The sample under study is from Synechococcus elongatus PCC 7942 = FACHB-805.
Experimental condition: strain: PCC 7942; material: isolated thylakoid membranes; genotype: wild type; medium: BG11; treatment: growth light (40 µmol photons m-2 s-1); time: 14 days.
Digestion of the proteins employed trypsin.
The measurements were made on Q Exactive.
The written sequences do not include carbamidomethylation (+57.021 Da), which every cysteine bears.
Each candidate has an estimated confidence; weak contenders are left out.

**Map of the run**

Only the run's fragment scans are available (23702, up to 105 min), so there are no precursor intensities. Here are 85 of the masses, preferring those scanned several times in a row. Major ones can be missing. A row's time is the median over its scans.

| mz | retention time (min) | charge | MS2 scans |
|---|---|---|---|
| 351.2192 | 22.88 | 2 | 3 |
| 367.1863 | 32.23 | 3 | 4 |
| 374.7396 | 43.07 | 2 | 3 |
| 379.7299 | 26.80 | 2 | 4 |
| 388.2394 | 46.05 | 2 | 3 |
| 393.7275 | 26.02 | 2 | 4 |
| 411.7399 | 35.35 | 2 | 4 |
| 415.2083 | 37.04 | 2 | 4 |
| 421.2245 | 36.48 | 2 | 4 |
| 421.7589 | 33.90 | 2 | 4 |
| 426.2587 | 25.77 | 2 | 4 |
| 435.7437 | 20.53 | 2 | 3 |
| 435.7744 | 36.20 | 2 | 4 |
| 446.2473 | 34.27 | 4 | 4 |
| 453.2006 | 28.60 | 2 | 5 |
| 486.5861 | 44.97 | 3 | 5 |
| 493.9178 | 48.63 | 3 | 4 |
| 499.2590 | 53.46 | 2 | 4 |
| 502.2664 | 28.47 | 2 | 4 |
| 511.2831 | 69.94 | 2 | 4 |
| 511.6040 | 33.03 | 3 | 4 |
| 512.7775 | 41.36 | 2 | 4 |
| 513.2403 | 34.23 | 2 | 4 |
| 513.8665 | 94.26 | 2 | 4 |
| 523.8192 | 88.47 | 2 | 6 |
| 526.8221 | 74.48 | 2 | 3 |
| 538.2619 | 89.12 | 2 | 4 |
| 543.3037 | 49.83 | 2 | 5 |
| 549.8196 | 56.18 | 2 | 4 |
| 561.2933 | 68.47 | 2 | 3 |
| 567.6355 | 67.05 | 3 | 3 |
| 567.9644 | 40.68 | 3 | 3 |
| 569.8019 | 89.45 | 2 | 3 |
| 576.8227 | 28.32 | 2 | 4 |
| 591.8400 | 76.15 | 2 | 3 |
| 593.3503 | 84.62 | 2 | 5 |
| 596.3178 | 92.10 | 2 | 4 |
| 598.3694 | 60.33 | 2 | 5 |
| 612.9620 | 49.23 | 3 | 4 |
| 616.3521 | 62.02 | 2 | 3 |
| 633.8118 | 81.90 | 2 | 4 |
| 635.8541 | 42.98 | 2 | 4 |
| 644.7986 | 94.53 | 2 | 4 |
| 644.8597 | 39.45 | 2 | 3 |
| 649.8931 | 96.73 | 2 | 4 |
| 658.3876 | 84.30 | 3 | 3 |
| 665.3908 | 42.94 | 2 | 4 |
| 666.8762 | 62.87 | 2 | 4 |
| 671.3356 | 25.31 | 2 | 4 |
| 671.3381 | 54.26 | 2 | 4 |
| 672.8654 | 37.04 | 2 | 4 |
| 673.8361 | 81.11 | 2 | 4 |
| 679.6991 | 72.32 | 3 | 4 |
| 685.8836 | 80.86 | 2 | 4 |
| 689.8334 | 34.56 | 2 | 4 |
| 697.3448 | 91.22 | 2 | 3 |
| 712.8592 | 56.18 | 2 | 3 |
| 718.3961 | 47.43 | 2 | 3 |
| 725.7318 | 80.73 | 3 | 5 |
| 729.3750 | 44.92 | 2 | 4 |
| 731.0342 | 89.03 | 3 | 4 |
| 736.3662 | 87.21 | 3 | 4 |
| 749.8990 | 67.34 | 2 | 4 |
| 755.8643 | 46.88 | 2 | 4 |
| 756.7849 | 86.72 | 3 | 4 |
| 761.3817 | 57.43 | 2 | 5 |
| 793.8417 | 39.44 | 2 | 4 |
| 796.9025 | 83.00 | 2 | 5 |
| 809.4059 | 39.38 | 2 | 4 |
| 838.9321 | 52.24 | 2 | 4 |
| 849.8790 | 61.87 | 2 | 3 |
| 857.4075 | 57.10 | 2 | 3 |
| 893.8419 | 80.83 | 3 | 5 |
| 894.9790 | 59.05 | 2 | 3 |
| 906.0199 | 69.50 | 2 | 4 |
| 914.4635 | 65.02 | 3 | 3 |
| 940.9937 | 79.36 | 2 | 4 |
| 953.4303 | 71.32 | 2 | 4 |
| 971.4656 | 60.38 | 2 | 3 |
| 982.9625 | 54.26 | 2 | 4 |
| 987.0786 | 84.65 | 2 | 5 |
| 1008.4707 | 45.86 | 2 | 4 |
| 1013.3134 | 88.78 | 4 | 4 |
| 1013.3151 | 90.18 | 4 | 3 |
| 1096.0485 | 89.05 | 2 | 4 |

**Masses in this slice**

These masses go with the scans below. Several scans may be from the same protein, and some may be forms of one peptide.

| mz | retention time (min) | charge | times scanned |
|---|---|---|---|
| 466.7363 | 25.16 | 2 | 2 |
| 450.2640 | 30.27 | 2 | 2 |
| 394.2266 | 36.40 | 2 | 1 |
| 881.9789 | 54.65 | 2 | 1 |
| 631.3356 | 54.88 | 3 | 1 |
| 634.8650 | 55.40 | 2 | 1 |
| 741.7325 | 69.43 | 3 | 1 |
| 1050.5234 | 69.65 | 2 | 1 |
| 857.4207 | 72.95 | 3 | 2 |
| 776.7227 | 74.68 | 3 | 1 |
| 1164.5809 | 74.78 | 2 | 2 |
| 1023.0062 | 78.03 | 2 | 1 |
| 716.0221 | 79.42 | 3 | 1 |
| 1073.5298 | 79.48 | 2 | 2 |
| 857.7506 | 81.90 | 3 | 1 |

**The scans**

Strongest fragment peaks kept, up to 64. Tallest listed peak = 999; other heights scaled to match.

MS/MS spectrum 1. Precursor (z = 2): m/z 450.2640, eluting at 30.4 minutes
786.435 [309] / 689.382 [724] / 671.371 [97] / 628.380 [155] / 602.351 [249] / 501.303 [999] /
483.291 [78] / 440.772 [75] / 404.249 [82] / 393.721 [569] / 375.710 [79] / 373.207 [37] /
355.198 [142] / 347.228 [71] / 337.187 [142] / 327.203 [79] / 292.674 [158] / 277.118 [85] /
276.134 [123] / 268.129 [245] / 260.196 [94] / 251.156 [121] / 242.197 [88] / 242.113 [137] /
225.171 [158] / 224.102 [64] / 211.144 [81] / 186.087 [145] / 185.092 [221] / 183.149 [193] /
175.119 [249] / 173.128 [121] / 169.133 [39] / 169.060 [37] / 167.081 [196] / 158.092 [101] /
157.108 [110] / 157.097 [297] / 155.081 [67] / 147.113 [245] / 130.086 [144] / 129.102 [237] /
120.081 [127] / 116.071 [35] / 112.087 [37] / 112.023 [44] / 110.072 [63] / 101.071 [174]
Annotated peaks:
y1: 147.113
y2: 260.196
y3: 347.228
y4: 404.249
y5: 501.303
y5^2: 251.156
y6: 602.351
y7: 689.382
y8: 786.435
y8^2: 393.721
b2: 211.144
y1-H2O: 129.102
y1-NH3: 130.086
y5-H2O: 483.291
y6-H2O^2: 292.674
y7-H2O: 671.371
a2: 183.149
int(PG): 155.081
int(PS-CO): 157.097
int(PS-H2O): 167.081
int(PS): 185.092
int(PGS-H2O): 224.102
int(PGS): 242.113
int(PGSL): 355.198
Leading candidate: IPSTPGSLK, 0.99
Source protein: Glutamine synthetase (Synpcc7942_2156, Q31L83)

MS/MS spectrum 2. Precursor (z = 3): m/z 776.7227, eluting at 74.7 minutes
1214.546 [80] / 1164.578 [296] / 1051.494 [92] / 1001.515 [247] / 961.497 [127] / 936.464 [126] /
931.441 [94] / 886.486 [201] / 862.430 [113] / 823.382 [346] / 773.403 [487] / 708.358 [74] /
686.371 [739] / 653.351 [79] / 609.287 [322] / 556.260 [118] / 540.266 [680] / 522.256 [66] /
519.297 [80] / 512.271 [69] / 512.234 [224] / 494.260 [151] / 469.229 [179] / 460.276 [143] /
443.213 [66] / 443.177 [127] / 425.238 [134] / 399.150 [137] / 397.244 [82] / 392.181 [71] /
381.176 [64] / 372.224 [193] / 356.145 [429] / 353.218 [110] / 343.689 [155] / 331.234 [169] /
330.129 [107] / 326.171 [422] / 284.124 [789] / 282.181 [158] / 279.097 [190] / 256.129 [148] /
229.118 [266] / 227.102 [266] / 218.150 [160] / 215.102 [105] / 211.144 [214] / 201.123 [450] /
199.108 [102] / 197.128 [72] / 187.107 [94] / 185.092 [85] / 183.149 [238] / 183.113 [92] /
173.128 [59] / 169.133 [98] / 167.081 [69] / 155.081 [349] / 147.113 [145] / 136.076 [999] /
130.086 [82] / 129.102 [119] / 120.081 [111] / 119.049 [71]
Annotated peaks:
y1: 147.113
y2: 218.150
y3: 331.234
y4: 460.276
y6: 686.371
y6^2: 343.689
y7: 773.403
y8: 886.486
y9: 1001.515
b2: 229.118
b3: 326.171
b5: 512.234
b6: 609.287
b9: 936.464
b10: 1051.494
b11: 1164.578
y1-H2O: 129.102
y1-NH3: 130.086
a2: 201.123
int(PG): 155.081
int(SP-H2O): 167.081
int(PL-CO): 183.149
int(SP): 185.092
int(DV-CO): 187.107
int(EP-CO): 199.108
int(PL): 211.144
int(DV): 215.102
int(EP): 227.102
int(YD): 279.097
int(PGE): 284.124
int(DVD): 330.129
int(PEE): 356.145
int(PGEP): 381.176
int(DIY): 392.181
int(DPGE): 399.150
int(PLDV): 425.238
int(SPEE): 443.177
int(LDVD): 443.213
int(PEEL): 469.229
int(PGEPL): 494.260
int(PLDVD): 540.266
int(PLDVDI): 653.351
imm Y: 136.076
Leading candidate: IDPGEPLDVDIYDLSPEELAK, 0.99
Source protein: Glutamine synthetase (Synpcc7942_2156, Q31L83)

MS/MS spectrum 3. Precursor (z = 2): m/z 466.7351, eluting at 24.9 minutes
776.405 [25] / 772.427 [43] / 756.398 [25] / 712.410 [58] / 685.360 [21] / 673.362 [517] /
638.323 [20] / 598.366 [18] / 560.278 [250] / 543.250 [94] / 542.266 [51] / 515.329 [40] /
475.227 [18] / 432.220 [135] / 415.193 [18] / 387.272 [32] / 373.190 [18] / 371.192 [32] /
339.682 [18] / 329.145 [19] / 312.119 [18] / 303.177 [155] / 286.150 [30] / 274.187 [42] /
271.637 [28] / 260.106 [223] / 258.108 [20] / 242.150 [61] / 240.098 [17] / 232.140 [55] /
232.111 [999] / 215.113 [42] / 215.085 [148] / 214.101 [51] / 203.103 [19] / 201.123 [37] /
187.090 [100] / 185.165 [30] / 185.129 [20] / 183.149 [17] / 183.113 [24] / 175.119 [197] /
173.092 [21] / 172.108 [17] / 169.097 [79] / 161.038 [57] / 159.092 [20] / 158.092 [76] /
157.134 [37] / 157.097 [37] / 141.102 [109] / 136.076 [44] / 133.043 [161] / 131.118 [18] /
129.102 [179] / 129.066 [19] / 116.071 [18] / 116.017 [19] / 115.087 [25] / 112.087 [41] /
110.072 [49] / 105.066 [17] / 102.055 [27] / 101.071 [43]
Annotated peaks:
y1: 175.119
y2: 232.140
y3: 303.177
y4: 432.220
y5: 560.278
y6: 673.362
y7: 772.427
b2: 260.106
b3: 373.190
y1-NH3: 158.092
y2-NH3: 215.113
y3-NH3: 286.150
y4-NH3: 415.193
y5-H2O: 542.266
y5-NH3: 543.250
y5-H2O^2: 271.637
a1: 133.043
a2: 232.111
int(AG): 129.066
int(QE-H2O): 240.098
int(IQ): 242.150
int(QE): 258.108
int(QEA): 329.145
int(IQE): 371.192
imm Q: 101.071
imm E: 102.055
imm R-NH3: 112.087
Leading candidate: CVIQEAGR, 0.99
Source protein: Uncharacterized protein (Synpcc7942_0522, Q31QW5)

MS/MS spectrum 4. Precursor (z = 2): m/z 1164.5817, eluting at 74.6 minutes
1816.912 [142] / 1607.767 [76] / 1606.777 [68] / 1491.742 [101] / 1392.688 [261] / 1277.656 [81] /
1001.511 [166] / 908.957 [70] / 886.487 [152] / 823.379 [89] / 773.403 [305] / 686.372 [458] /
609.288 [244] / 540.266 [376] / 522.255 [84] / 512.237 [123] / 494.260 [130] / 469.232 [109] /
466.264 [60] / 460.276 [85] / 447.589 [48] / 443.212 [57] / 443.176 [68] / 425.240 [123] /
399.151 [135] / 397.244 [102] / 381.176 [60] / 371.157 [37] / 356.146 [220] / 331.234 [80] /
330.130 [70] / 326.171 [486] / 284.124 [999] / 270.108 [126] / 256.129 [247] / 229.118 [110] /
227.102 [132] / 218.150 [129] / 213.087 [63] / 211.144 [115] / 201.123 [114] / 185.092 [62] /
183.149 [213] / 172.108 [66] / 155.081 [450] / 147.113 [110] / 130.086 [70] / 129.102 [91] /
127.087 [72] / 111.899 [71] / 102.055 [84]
The same neutral mass as scan 2, at another charge and at about the same time. Recurring here: scan 2's y1, y2, y3, y4, y6, y7, y8 and y9.
Annotated peaks:
y1: 147.113
y2: 218.150
y3: 331.234
y4: 460.276
y6: 686.372
y7: 773.403
y8: 886.487
y9: 1001.511
y11: 1277.656
y12: 1392.688
y14: 1606.777
y16: 1816.912
y16^2: 908.957
b2: 229.118
b3: 326.171
b5: 512.237
b6: 609.288
y1-H2O: 129.102
y1-NH3: 130.086
a2: 201.123
int(PG-CO): 127.087
int(PG): 155.081
int(PL-CO): 183.149
int(SP): 185.092
int(PL): 211.144
int(DP): 213.087
int(EP): 227.102
int(DPG): 270.108
int(PGE): 284.124
int(DVD): 330.130
int(PEE): 356.146
int(PGEP): 381.176
int(DPGE): 399.151
int(PLDV): 425.240
int(SPEE): 443.176
int(LDVD): 443.212
int(PEEL): 469.232
int(PGEPL): 494.260
int(PLDVD): 540.266
imm E: 102.055
y14 iso1: 1607.767
Leading candidate: IDPGEPLDVDIYDLSPEELAK, 0.99
Source protein: Glutamine synthetase (Synpcc7942_2156, Q31L83)

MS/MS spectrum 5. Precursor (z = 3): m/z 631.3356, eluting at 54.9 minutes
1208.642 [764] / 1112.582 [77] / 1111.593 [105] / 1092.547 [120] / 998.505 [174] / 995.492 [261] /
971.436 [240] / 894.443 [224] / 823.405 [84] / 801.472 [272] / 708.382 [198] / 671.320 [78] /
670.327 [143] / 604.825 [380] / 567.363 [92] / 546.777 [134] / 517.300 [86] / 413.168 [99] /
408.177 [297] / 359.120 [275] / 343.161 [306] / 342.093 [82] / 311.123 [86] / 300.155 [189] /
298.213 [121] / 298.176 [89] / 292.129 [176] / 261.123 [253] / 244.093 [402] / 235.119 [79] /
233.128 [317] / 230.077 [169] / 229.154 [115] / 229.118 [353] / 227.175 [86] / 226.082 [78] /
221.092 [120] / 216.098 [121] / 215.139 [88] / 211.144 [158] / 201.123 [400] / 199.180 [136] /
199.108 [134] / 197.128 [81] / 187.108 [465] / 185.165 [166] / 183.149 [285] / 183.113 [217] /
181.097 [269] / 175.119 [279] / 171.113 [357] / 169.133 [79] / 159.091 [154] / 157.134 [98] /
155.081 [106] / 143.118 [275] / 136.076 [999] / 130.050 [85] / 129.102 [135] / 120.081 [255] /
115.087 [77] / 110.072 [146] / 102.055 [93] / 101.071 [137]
Annotated peaks:
y2: 311.123
y3: 408.177
y8: 998.505
y9: 1111.593
y10: 1208.642
y10^2: 604.825
b2: 229.118
b3: 343.161
y1-H2O: 130.050
y7-NH3: 894.443
a2: 201.123
int(PIS): 298.176
int(DNE): 359.120
int(PISLR): 567.363
imm E: 102.055
imm H: 110.072
imm Y: 136.076
Leading candidate: LDNEVIPISLRPHPYE, 0.90
Source protein: Glutamine synthetase (Synpcc7942_2156, Q31L83)

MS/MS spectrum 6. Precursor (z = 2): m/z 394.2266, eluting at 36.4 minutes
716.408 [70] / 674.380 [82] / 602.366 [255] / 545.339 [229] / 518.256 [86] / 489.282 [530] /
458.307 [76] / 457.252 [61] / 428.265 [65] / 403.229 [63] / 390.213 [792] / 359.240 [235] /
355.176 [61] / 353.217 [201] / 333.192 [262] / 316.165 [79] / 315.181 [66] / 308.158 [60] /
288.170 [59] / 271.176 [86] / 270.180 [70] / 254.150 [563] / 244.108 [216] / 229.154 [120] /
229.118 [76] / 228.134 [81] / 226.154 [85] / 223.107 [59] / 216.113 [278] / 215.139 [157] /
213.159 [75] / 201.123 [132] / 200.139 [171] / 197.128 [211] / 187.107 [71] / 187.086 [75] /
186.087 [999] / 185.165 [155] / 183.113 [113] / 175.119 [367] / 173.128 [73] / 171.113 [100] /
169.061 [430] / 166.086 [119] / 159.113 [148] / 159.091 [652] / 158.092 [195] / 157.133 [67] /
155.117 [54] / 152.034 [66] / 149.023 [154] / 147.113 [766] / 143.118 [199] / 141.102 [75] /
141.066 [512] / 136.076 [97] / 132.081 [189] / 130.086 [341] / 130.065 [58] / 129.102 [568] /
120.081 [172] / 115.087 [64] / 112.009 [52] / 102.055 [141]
Annotated peaks: none made
Leading candidate: no confident match

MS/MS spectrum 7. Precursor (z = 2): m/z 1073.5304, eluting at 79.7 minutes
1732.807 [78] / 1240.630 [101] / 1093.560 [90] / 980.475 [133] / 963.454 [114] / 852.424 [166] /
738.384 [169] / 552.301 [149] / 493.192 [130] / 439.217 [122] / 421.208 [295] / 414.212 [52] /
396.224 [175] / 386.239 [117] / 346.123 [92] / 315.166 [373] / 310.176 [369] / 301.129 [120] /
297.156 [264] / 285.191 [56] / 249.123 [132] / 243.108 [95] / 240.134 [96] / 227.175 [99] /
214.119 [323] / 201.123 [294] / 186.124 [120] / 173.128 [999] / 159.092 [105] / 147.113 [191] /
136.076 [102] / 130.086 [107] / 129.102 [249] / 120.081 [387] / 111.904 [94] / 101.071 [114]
Annotated peaks:
y1: 147.113
y2: 310.176
y3: 439.217
y4: 552.301
y5: 738.384
y6: 852.424
y7: 980.475
y8: 1093.560
y9: 1240.630
y13: 1732.807
b2: 201.123
b4: 315.166
y1-H2O: 129.102
y1-NH3: 130.086
y3-H2O: 421.208
y7-NH3: 963.454
b3-H2O: 240.134
b4-H2O: 297.156
b5-H2O: 396.224
a2: 173.128
int(VGG): 214.119
int(QN): 243.108
int(FT): 249.123
int(NW): 301.129
int(TED): 346.123
int(NWI): 414.212
int(FTED): 493.192
imm Q: 101.071
imm F: 120.081
imm Y: 136.076
imm W: 159.092
Leading candidate: TVGGVFTEDFIQNWIEYK, 0.99
Source protein: Glutamine synthetase (Synpcc7942_2156, Q31L83)

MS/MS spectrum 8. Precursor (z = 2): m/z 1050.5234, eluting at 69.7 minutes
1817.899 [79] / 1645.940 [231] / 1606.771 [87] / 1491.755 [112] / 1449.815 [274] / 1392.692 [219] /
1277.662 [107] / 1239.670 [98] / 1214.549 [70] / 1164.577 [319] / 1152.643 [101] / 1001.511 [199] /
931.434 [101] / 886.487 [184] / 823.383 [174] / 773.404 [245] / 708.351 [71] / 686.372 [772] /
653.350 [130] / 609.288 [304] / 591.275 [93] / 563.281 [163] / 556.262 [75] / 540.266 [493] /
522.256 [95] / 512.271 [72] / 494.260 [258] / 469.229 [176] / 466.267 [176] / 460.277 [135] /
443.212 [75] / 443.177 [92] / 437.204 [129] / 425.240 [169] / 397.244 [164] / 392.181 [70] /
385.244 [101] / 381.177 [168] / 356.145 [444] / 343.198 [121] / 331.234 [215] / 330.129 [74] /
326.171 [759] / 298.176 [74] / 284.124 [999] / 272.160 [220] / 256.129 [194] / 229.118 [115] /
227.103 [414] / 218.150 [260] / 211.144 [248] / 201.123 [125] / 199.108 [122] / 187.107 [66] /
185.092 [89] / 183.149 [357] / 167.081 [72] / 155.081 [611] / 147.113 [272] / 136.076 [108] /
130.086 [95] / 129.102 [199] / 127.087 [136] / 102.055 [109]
Relative to scan 2, this peptide measures about 228.11 Da lighter. The peaks in common include that scan's y1, y2, y3, y4, y6, y7, y8 and y9. Moved by the same mass: that scan's b5 to 284.124 (b3 here), b6 to 381.177 (b4 here), b9 to 708.351 (b7 here), b10 to 823.383 (b8 here).
Annotated peaks:
y1: 147.113
y2: 218.150
y3: 331.234
y4: 460.277
y6: 686.372
y7: 773.404
y8: 886.487
y9: 1001.511
y10: 1164.577
y11: 1277.662
y12: 1392.692
y13: 1491.755
y14: 1606.771
b2: 155.081
b3: 284.124
b4: 381.177
b5: 494.260
b6: 609.288
b7: 708.351
b8: 823.383
b11: 1214.549
y1-H2O: 129.102
y1-NH3: 130.086
y2-NH3: 201.123
b6-H2O: 591.275
a2: 127.087
a3: 256.129
a5: 466.267
int(SP-H2O): 167.081
int(PL-CO): 183.149
int(SP): 185.092
int(EP-CO): 199.108
int(PL): 211.144
int(EP): 227.103
int(LD): 229.118
int(LSP): 298.176
int(PLD): 326.171
int(DVD): 330.129
int(PEE): 356.145
int(DIY): 392.181
int(PLDV): 425.240
int(SPEE): 443.177
int(LDVD): 443.212
int(PEEL): 469.229
int(PLDVD): 540.266
int(PLDVDI): 653.350
imm E: 102.055
imm Y: 136.076
Leading candidate: PGEPLDVDIYDLSPEELAK, 0.99
Source protein: Glutamine synthetase (Synpcc7942_2156, Q31L83)

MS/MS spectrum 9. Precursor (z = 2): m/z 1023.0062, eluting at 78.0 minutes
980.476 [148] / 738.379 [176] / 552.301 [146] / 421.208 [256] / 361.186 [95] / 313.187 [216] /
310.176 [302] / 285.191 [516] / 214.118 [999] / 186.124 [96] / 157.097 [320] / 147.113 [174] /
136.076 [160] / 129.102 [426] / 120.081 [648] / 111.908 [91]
Compared with scan 7, this peptide measures about 101.05 Da lighter. Shared peaks include scan 7's y1, y2, y4, y5 and y7. Shifted by that mass: that scan's b4 to 214.118 (b3 here).
Annotated peaks:
y1: 147.113
y2: 310.176
y4: 552.301
y5: 738.379
y7: 980.476
b2: 157.097
b3: 214.118
b4: 313.187
y3-H2O: 421.208
a2: 129.102
a3: 186.124
a4: 285.191
int(GGVF): 361.186
imm F: 120.081
imm Y: 136.076
Leading candidate: VGGVFTEDFIQNWIEYK, 0.99
Source protein: Glutamine synthetase (Synpcc7942_2156, Q31L83)

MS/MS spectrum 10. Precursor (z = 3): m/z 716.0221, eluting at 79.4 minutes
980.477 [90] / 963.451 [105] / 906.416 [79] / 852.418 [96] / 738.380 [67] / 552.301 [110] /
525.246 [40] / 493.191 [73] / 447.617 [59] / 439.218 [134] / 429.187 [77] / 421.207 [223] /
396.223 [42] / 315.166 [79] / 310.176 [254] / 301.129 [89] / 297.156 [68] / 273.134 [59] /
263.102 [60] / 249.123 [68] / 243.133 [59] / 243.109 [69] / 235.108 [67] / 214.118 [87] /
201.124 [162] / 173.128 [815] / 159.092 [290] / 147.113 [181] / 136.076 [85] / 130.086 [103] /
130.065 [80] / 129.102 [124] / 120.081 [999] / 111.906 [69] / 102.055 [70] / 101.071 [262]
The same neutral mass as scan 7, in a different charge state and at about the same time. The peaks in common include that scan's b4, y1, y2, y3, y4, y5, y6 and y7.
Annotated peaks:
y1: 147.113
y2: 310.176
y3: 439.218
y4: 552.301
y5: 738.380
y6: 852.418
y7: 980.477
b2: 201.124
b4: 315.166
b9: 906.416
y1-H2O: 129.102
y1-NH3: 130.086
y3-H2O: 421.207
y7-NH3: 963.451
b4-H2O: 297.156
b5-H2O: 396.223
a2: 173.128
int(VGG): 214.118
int(DF-CO): 235.108
int(QN): 243.109
int(IE): 243.133
int(FT): 249.123
int(DF): 263.102
int(NW-CO): 273.134
int(NW): 301.129
int(QNW): 429.187
int(FTED): 493.191
imm Q: 101.071
imm E: 102.055
imm F: 120.081
imm Y: 136.076
imm W: 159.092
Leading candidate: TVGGVFTEDFIQNWIEYK, 0.99
Source protein: Glutamine synthetase (Synpcc7942_2156, Q31L83)

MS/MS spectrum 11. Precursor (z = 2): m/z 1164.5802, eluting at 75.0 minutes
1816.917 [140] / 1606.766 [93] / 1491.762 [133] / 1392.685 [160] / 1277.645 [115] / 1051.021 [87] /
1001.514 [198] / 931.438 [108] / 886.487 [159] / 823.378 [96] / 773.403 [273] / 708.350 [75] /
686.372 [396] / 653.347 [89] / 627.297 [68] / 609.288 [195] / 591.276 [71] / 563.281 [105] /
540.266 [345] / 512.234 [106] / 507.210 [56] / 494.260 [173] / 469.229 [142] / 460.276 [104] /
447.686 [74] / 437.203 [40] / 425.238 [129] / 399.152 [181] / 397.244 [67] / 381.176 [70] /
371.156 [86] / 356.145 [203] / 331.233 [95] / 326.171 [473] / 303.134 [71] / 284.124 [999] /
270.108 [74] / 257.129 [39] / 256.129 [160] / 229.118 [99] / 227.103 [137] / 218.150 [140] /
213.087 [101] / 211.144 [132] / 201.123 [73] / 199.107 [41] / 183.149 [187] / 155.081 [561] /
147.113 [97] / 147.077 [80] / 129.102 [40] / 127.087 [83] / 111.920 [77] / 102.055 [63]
Same neutral mass as scan 2, in a different charge state and at about the same time. Shared peaks include scan 2's y1, y2, y3, y4, y6, y7, y8 and y9.
Annotated peaks:
y1: 147.113
y2: 218.150
y3: 331.233
y4: 460.276
y6: 686.372
y7: 773.403
y8: 886.487
y9: 1001.514
y12: 1392.685
y13: 1491.762
y16: 1816.917
b2: 229.118
b3: 326.171
b5: 512.234
b6: 609.288
y1-H2O: 129.102
b6-H2O: 591.276
a2: 201.123
int(DPG): 270.108
int(PGE): 284.124
int(PEE): 356.145
int(PGEP): 381.176
int(DPGE): 399.152
int(PLDV): 425.238
int(PEEL): 469.229
int(PGEPL): 494.260
int(DIYD): 507.210
int(PLDVD): 540.266
int(PLDVDI): 653.347
imm E: 102.055
Leading candidate: IDPGEPLDVDIYDLSPEELAK, 0.99
Source protein: Glutamine synthetase (Synpcc7942_2156, Q31L83)

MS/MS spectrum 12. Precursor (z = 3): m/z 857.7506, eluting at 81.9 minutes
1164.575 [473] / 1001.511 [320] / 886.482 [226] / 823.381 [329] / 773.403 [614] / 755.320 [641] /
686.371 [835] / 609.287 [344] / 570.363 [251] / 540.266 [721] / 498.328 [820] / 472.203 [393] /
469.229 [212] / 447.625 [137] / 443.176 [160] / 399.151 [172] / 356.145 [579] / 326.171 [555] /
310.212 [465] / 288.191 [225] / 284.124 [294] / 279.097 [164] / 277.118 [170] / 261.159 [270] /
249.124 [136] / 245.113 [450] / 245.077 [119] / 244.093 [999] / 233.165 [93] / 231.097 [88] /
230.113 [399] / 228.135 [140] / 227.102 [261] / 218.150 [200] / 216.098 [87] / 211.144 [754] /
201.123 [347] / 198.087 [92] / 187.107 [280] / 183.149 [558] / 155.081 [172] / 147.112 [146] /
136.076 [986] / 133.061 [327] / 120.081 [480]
Against scan 4, the neutral mass is about 243.08 Da heavier. Shared peaks include that scan's y1, y2, y6, y7, y8 and y9. Shifted by that mass: scan 4's b2 to 472.203 (b4 here), b5 to 755.320 (b7 here).
Annotated peaks:
y1: 147.112
y2: 218.150
y6: 686.371
y7: 773.403
y8: 886.482
y9: 1001.511
y10: 1164.575
b2: 244.093
b4: 472.203
b7: 755.320
y2-NH3: 201.123
a2: 216.098
int(PGE): 284.124
int(IDP): 326.171
int(PEE): 356.145
int(DPGE): 399.151
int(SPEE): 443.176
int(PEEL): 469.229
int(PLDVD): 540.266
int(PGEPLD): 609.287
imm Y: 136.076
Leading candidate: N(deam)QIDPGEPLDVDIYDLSPEELAK, 0.70; or NQ(deam)IDPGEPLDVDIYDLSPEELAK, 0.15
Source protein: Glutamine synthetase (Synpcc7942_2156, Q31L83)

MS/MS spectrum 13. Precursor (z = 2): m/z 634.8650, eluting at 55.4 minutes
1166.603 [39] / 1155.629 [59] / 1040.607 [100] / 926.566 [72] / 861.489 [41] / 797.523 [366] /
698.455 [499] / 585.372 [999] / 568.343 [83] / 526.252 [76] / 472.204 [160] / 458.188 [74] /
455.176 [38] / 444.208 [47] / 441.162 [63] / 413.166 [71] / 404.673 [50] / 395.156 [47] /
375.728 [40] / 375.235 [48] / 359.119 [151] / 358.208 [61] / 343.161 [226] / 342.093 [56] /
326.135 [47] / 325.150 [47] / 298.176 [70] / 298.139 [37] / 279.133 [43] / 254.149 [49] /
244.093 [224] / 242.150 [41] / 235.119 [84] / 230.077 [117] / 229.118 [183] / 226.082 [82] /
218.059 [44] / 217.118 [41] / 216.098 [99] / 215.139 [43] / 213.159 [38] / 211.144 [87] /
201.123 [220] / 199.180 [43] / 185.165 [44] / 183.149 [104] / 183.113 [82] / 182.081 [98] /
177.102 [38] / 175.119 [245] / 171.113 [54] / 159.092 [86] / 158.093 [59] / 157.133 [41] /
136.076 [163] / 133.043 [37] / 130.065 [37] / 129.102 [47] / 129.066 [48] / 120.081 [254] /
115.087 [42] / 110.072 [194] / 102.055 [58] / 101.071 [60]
Against scan 5, this peptide measures about 623.27 Da lighter. Recurring here: scan 5's b2 and b3. Shifted by that mass: scan 5's y8 to 375.235 (y3 here), y10 to 585.372 (y5 here).
Annotated peaks:
y1: 175.119
y3: 375.235
y5: 585.372
y6: 698.455
y7: 797.523
y8: 926.566
y9: 1040.607
y10: 1155.629
b2: 229.118
b3: 343.161
b4: 472.204
y1-NH3: 158.093
y3-NH3: 358.208
y5-NH3: 568.343
b3-H2O: 325.150
b3-NH3: 326.135
b4-NH3: 455.176
a2: 201.123
a4: 444.208
int(IP-CO): 183.149
int(VI-CO): 185.165
int(IP): 211.144
int(VI): 213.159
int(NE-CO): 216.098
int(NE-H2O): 226.082
int(DN): 230.077
int(NE): 244.093
int(PIS): 298.176
int(DNE): 359.119
int(DNEV): 458.188
imm E: 102.055
Leading candidate: LDNEVIPISLR, 0.99
Source protein: Glutamine synthetase (Synpcc7942_2156, Q31L83)

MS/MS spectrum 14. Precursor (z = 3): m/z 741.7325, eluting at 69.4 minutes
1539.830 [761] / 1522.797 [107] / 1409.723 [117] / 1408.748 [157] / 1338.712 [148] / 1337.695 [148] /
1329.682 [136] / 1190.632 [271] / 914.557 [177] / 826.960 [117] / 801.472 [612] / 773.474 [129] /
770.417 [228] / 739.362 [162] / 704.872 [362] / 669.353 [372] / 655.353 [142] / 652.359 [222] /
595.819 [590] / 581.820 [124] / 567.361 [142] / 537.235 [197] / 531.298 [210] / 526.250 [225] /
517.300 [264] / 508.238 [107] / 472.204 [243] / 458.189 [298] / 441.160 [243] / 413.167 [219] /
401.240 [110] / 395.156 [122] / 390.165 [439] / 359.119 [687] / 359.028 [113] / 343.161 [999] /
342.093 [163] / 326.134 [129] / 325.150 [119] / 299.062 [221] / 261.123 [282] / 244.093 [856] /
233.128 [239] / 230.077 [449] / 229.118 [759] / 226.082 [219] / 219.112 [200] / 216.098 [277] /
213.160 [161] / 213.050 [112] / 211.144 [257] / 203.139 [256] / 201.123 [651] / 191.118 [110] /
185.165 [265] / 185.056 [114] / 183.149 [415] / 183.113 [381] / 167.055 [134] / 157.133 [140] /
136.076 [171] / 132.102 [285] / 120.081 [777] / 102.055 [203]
Against scan 5, the neutral mass is about 331.19 Da heavier. The peaks in common include that scan's b2 and b3. Moved by the same mass, divided by the ion's charge: scan 5's y3 to 739.362 (y6 here), y8 to 1329.682 (y11 here), y10 to 1539.830 (y13 here), y10^2 to 770.417 (y13^2 here).
Annotated peaks:
y1: 132.102
y2: 203.139
y6: 739.362
y11: 1329.682
y13: 1539.830
y13^2: 770.417
y14^2: 826.960
b2: 229.118
b3: 343.161
b4: 472.204
y13-NH3: 1522.797
b3-H2O: 325.150
b3-NH3: 326.134
a2: 201.123
int(DNE): 359.119
int(PYE): 390.165
int(DNEV): 458.189
int(PYEF): 537.235
int(PISLR): 567.361
imm E: 102.055
imm F: 120.081
imm Y: 136.076
Leading candidate: LDNEVIPISLRPHPYEFAL, 0.99
Source protein: Glutamine synthetase (Synpcc7942_2156, Q31L83)

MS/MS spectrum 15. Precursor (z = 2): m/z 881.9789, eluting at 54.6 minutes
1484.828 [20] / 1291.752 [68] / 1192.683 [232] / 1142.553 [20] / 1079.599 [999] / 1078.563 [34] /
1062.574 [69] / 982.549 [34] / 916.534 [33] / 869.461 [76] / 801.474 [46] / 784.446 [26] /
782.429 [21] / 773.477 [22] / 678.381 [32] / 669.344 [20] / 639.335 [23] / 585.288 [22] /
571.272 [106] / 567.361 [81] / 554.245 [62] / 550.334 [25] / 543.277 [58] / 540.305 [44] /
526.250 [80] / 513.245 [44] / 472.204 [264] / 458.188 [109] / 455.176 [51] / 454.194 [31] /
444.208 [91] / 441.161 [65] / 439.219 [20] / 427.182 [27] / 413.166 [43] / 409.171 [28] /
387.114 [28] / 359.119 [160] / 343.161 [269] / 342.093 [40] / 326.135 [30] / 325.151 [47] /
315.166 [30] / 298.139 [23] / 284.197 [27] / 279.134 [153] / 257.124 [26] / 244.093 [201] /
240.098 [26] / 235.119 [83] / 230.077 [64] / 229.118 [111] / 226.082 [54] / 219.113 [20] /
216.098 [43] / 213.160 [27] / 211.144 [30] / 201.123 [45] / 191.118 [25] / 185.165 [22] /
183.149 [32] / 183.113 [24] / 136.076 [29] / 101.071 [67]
Against scan 5, this peptide measures about 129.04 Da lighter. Recurring here: scan 5's b2 and b3. Moved by the same mass, divided by the ion's charge: that scan's y3 to 279.134 (y2 here), y8 to 869.461 (y7 here), y9 to 982.549 (y8 here), y10 to 1079.599 (y9 here), y10^2 to 540.305 (y9^2 here).
Annotated peaks:
y2: 279.134
y4: 513.245
y5: 669.344
y6: 782.429
y7: 869.461
y8: 982.549
y9: 1079.599
y9^2: 540.305
y10: 1192.683
y11: 1291.752
b2: 229.118
b3: 343.161
b4: 472.204
b5: 571.272
b13: 1484.828
y9-NH3: 1062.574
b3-H2O: 325.151
b3-NH3: 326.135
b4-H2O: 454.194
b4-NH3: 455.176
b5-NH3: 554.245
a2: 201.123
a3: 315.166
a4: 444.208
a5: 543.277
int(IP-CO): 183.149
int(VI-CO): 185.165
int(IP): 211.144
int(VI): 213.160
int(NE-CO): 216.098
int(NE-H2O): 226.082
int(DN): 230.077
int(PH): 235.119
int(NE): 244.093
int(DNE): 359.119
int(DNEV): 458.188
int(PISLR): 567.361
imm Y: 136.076
Leading candidate: LDNEVIPISLRPHPY, 0.99
Source protein: Glutamine synthetase (Synpcc7942_2156, Q31L83)

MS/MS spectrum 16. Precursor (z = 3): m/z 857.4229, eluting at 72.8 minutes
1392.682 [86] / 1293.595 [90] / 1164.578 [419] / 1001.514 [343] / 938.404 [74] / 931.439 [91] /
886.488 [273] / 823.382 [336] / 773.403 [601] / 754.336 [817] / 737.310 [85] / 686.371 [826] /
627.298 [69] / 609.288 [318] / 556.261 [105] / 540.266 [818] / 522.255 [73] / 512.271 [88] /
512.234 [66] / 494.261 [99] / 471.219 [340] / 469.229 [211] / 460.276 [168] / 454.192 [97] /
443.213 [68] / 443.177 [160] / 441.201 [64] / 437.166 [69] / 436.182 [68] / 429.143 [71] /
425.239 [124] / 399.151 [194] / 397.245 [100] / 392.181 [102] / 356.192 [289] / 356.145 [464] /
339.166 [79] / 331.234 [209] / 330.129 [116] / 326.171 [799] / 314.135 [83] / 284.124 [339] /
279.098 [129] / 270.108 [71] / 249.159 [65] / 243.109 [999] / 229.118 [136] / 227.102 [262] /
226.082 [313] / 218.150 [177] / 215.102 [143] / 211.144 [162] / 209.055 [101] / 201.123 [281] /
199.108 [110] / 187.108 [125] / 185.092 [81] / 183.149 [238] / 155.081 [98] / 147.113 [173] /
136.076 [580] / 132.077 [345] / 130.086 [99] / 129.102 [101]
Against scan 4, the neutral mass is about 242.10 Da heavier. The peaks in common include scan 4's y2, y3, y4, y6, y7, y8, y9 and y12. Moved by the same mass: that scan's b2 to 471.219 (b4 here), b5 to 754.336 (b7 here).
Annotated peaks:
y1: 147.113
y2: 218.150
y3: 331.234
y4: 460.276
y6: 686.371
y7: 773.403
y8: 886.488
y9: 1001.514
y10: 1164.578
y12: 1392.682
b2: 243.109
b3: 356.192
b4: 471.219
b7: 754.336
b12: 1293.595
y1-H2O: 129.102
y1-NH3: 130.086
y2-NH3: 201.123
b2-NH3: 226.082
b3-NH3: 339.166
b4-NH3: 454.192
b7-NH3: 737.310
int(PG): 155.081
int(PL-CO): 183.149
int(SP): 185.092
int(DV-CO): 187.108
int(EP-CO): 199.108
int(PL): 211.144
int(DV): 215.102
int(EP): 227.102
int(ID): 229.118
int(DPG): 270.108
int(YD): 279.098
int(PGE): 284.124
int(SPE): 314.135
int(IDP): 326.171
int(DVD): 330.129
int(PEE): 356.145
int(DIY): 392.181
int(DPGE): 399.151
int(PLDV): 425.239
int(SPEE): 443.177
int(LDVD): 443.213
int(PEEL): 469.229
int(PGEPL): 494.261
int(PLDVD): 540.266
int(PGEPLD): 609.288
imm Y: 136.076
Leading candidate: NQIDPGEPLDVDIYDLSPEELAK, 0.99
Source protein: Glutamine synthetase (Synpcc7942_2156, Q31L83)

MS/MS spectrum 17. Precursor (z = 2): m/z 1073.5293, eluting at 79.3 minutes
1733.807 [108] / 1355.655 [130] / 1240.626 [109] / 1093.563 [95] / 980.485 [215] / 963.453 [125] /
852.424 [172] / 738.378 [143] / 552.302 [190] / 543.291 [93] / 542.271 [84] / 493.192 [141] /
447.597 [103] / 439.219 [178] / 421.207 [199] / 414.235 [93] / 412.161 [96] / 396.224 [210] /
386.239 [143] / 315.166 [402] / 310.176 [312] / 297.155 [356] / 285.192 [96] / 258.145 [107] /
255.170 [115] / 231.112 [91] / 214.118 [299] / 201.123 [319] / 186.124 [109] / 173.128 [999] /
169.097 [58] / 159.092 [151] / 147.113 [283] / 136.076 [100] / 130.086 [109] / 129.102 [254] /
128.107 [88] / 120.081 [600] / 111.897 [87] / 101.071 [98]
The same neutral mass as scan 10, in a different charge state and at about the same time. Shared peaks include that scan's b4, y1, y2, y3, y4, y5, y6 and y7.
Annotated peaks:
y1: 147.113
y2: 310.176
y3: 439.219
y4: 552.302
y5: 738.378
y6: 852.424
y7: 980.485
y8: 1093.563
y9: 1240.626
y10: 1355.655
b2: 201.123
b3: 258.145
b4: 315.166
b5: 414.235
y1-H2O: 129.102
y1-NH3: 130.086
y3-H2O: 421.207
y7-NH3: 963.453
b4-H2O: 297.155
b5-H2O: 396.224
b6-H2O: 543.291
a2: 173.128
a5: 386.239
int(VGG): 214.118
int(FTED): 493.192
int(IQNW): 542.271
imm Q: 101.071
imm F: 120.081
imm Y: 136.076
imm W: 159.092
Leading candidate: TVGGVFTEDFIQNWIEYK, 0.99
Source protein: Glutamine synthetase (Synpcc7942_2156, Q31L83)

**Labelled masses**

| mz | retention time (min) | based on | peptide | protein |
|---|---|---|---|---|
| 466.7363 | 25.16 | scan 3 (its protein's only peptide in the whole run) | CVIQEAGR | Uncharacterized protein (Q31QW5) (rests on one peptide) |
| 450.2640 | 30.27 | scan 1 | IPSTPGSLK | Glutamine synthetase (Q31L83) |
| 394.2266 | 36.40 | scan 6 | unknown | - |
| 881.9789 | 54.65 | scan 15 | LDNEVIPISLRPHPY | Glutamine synthetase (Q31L83) |
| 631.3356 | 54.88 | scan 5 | LDNEVIPISLRPHPYE | Glutamine synthetase (Q31L83) |
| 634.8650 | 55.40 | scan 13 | LDNEVIPISLR | Glutamine synthetase (Q31L83) |
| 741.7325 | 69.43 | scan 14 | LDNEVIPISLRPHPYEFAL | Glutamine synthetase (Q31L83) |
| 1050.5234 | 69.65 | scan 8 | PGEPLDVDIYDLSPEELAK | Glutamine synthetase (Q31L83) |
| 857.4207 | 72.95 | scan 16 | NQIDPGEPLDVDIYDLSPEELAK | Glutamine synthetase (Q31L83) |
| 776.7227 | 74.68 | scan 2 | IDPGEPLDVDIYDLSPEELAK | Glutamine synthetase (Q31L83) |
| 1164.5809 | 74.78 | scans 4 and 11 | IDPGEPLDVDIYDLSPEELAK | Glutamine synthetase (Q31L83) |
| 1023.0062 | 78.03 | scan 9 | VGGVFTEDFIQNWIEYK | Glutamine synthetase (Q31L83) |
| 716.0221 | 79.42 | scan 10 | TVGGVFTEDFIQNWIEYK | Glutamine synthetase (Q31L83) |
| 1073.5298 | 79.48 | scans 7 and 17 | TVGGVFTEDFIQNWIEYK | Glutamine synthetase (Q31L83) |
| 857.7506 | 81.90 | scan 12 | N(deam)QIDPGEPLDVDIYDLSPEELAK (site uncertain) | Glutamine synthetase (Q31L83) |

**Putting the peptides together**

- Scans 1, 2, 4, 5, 7, 8, 9, 10, 11, 12, 13, 14, 15, 16 and 17: 10 peptides of Glutamine synthetase (Synpcc7942_2156, Q31L83). These scans cover residues 388-419 and 433-469 of its 473 residues.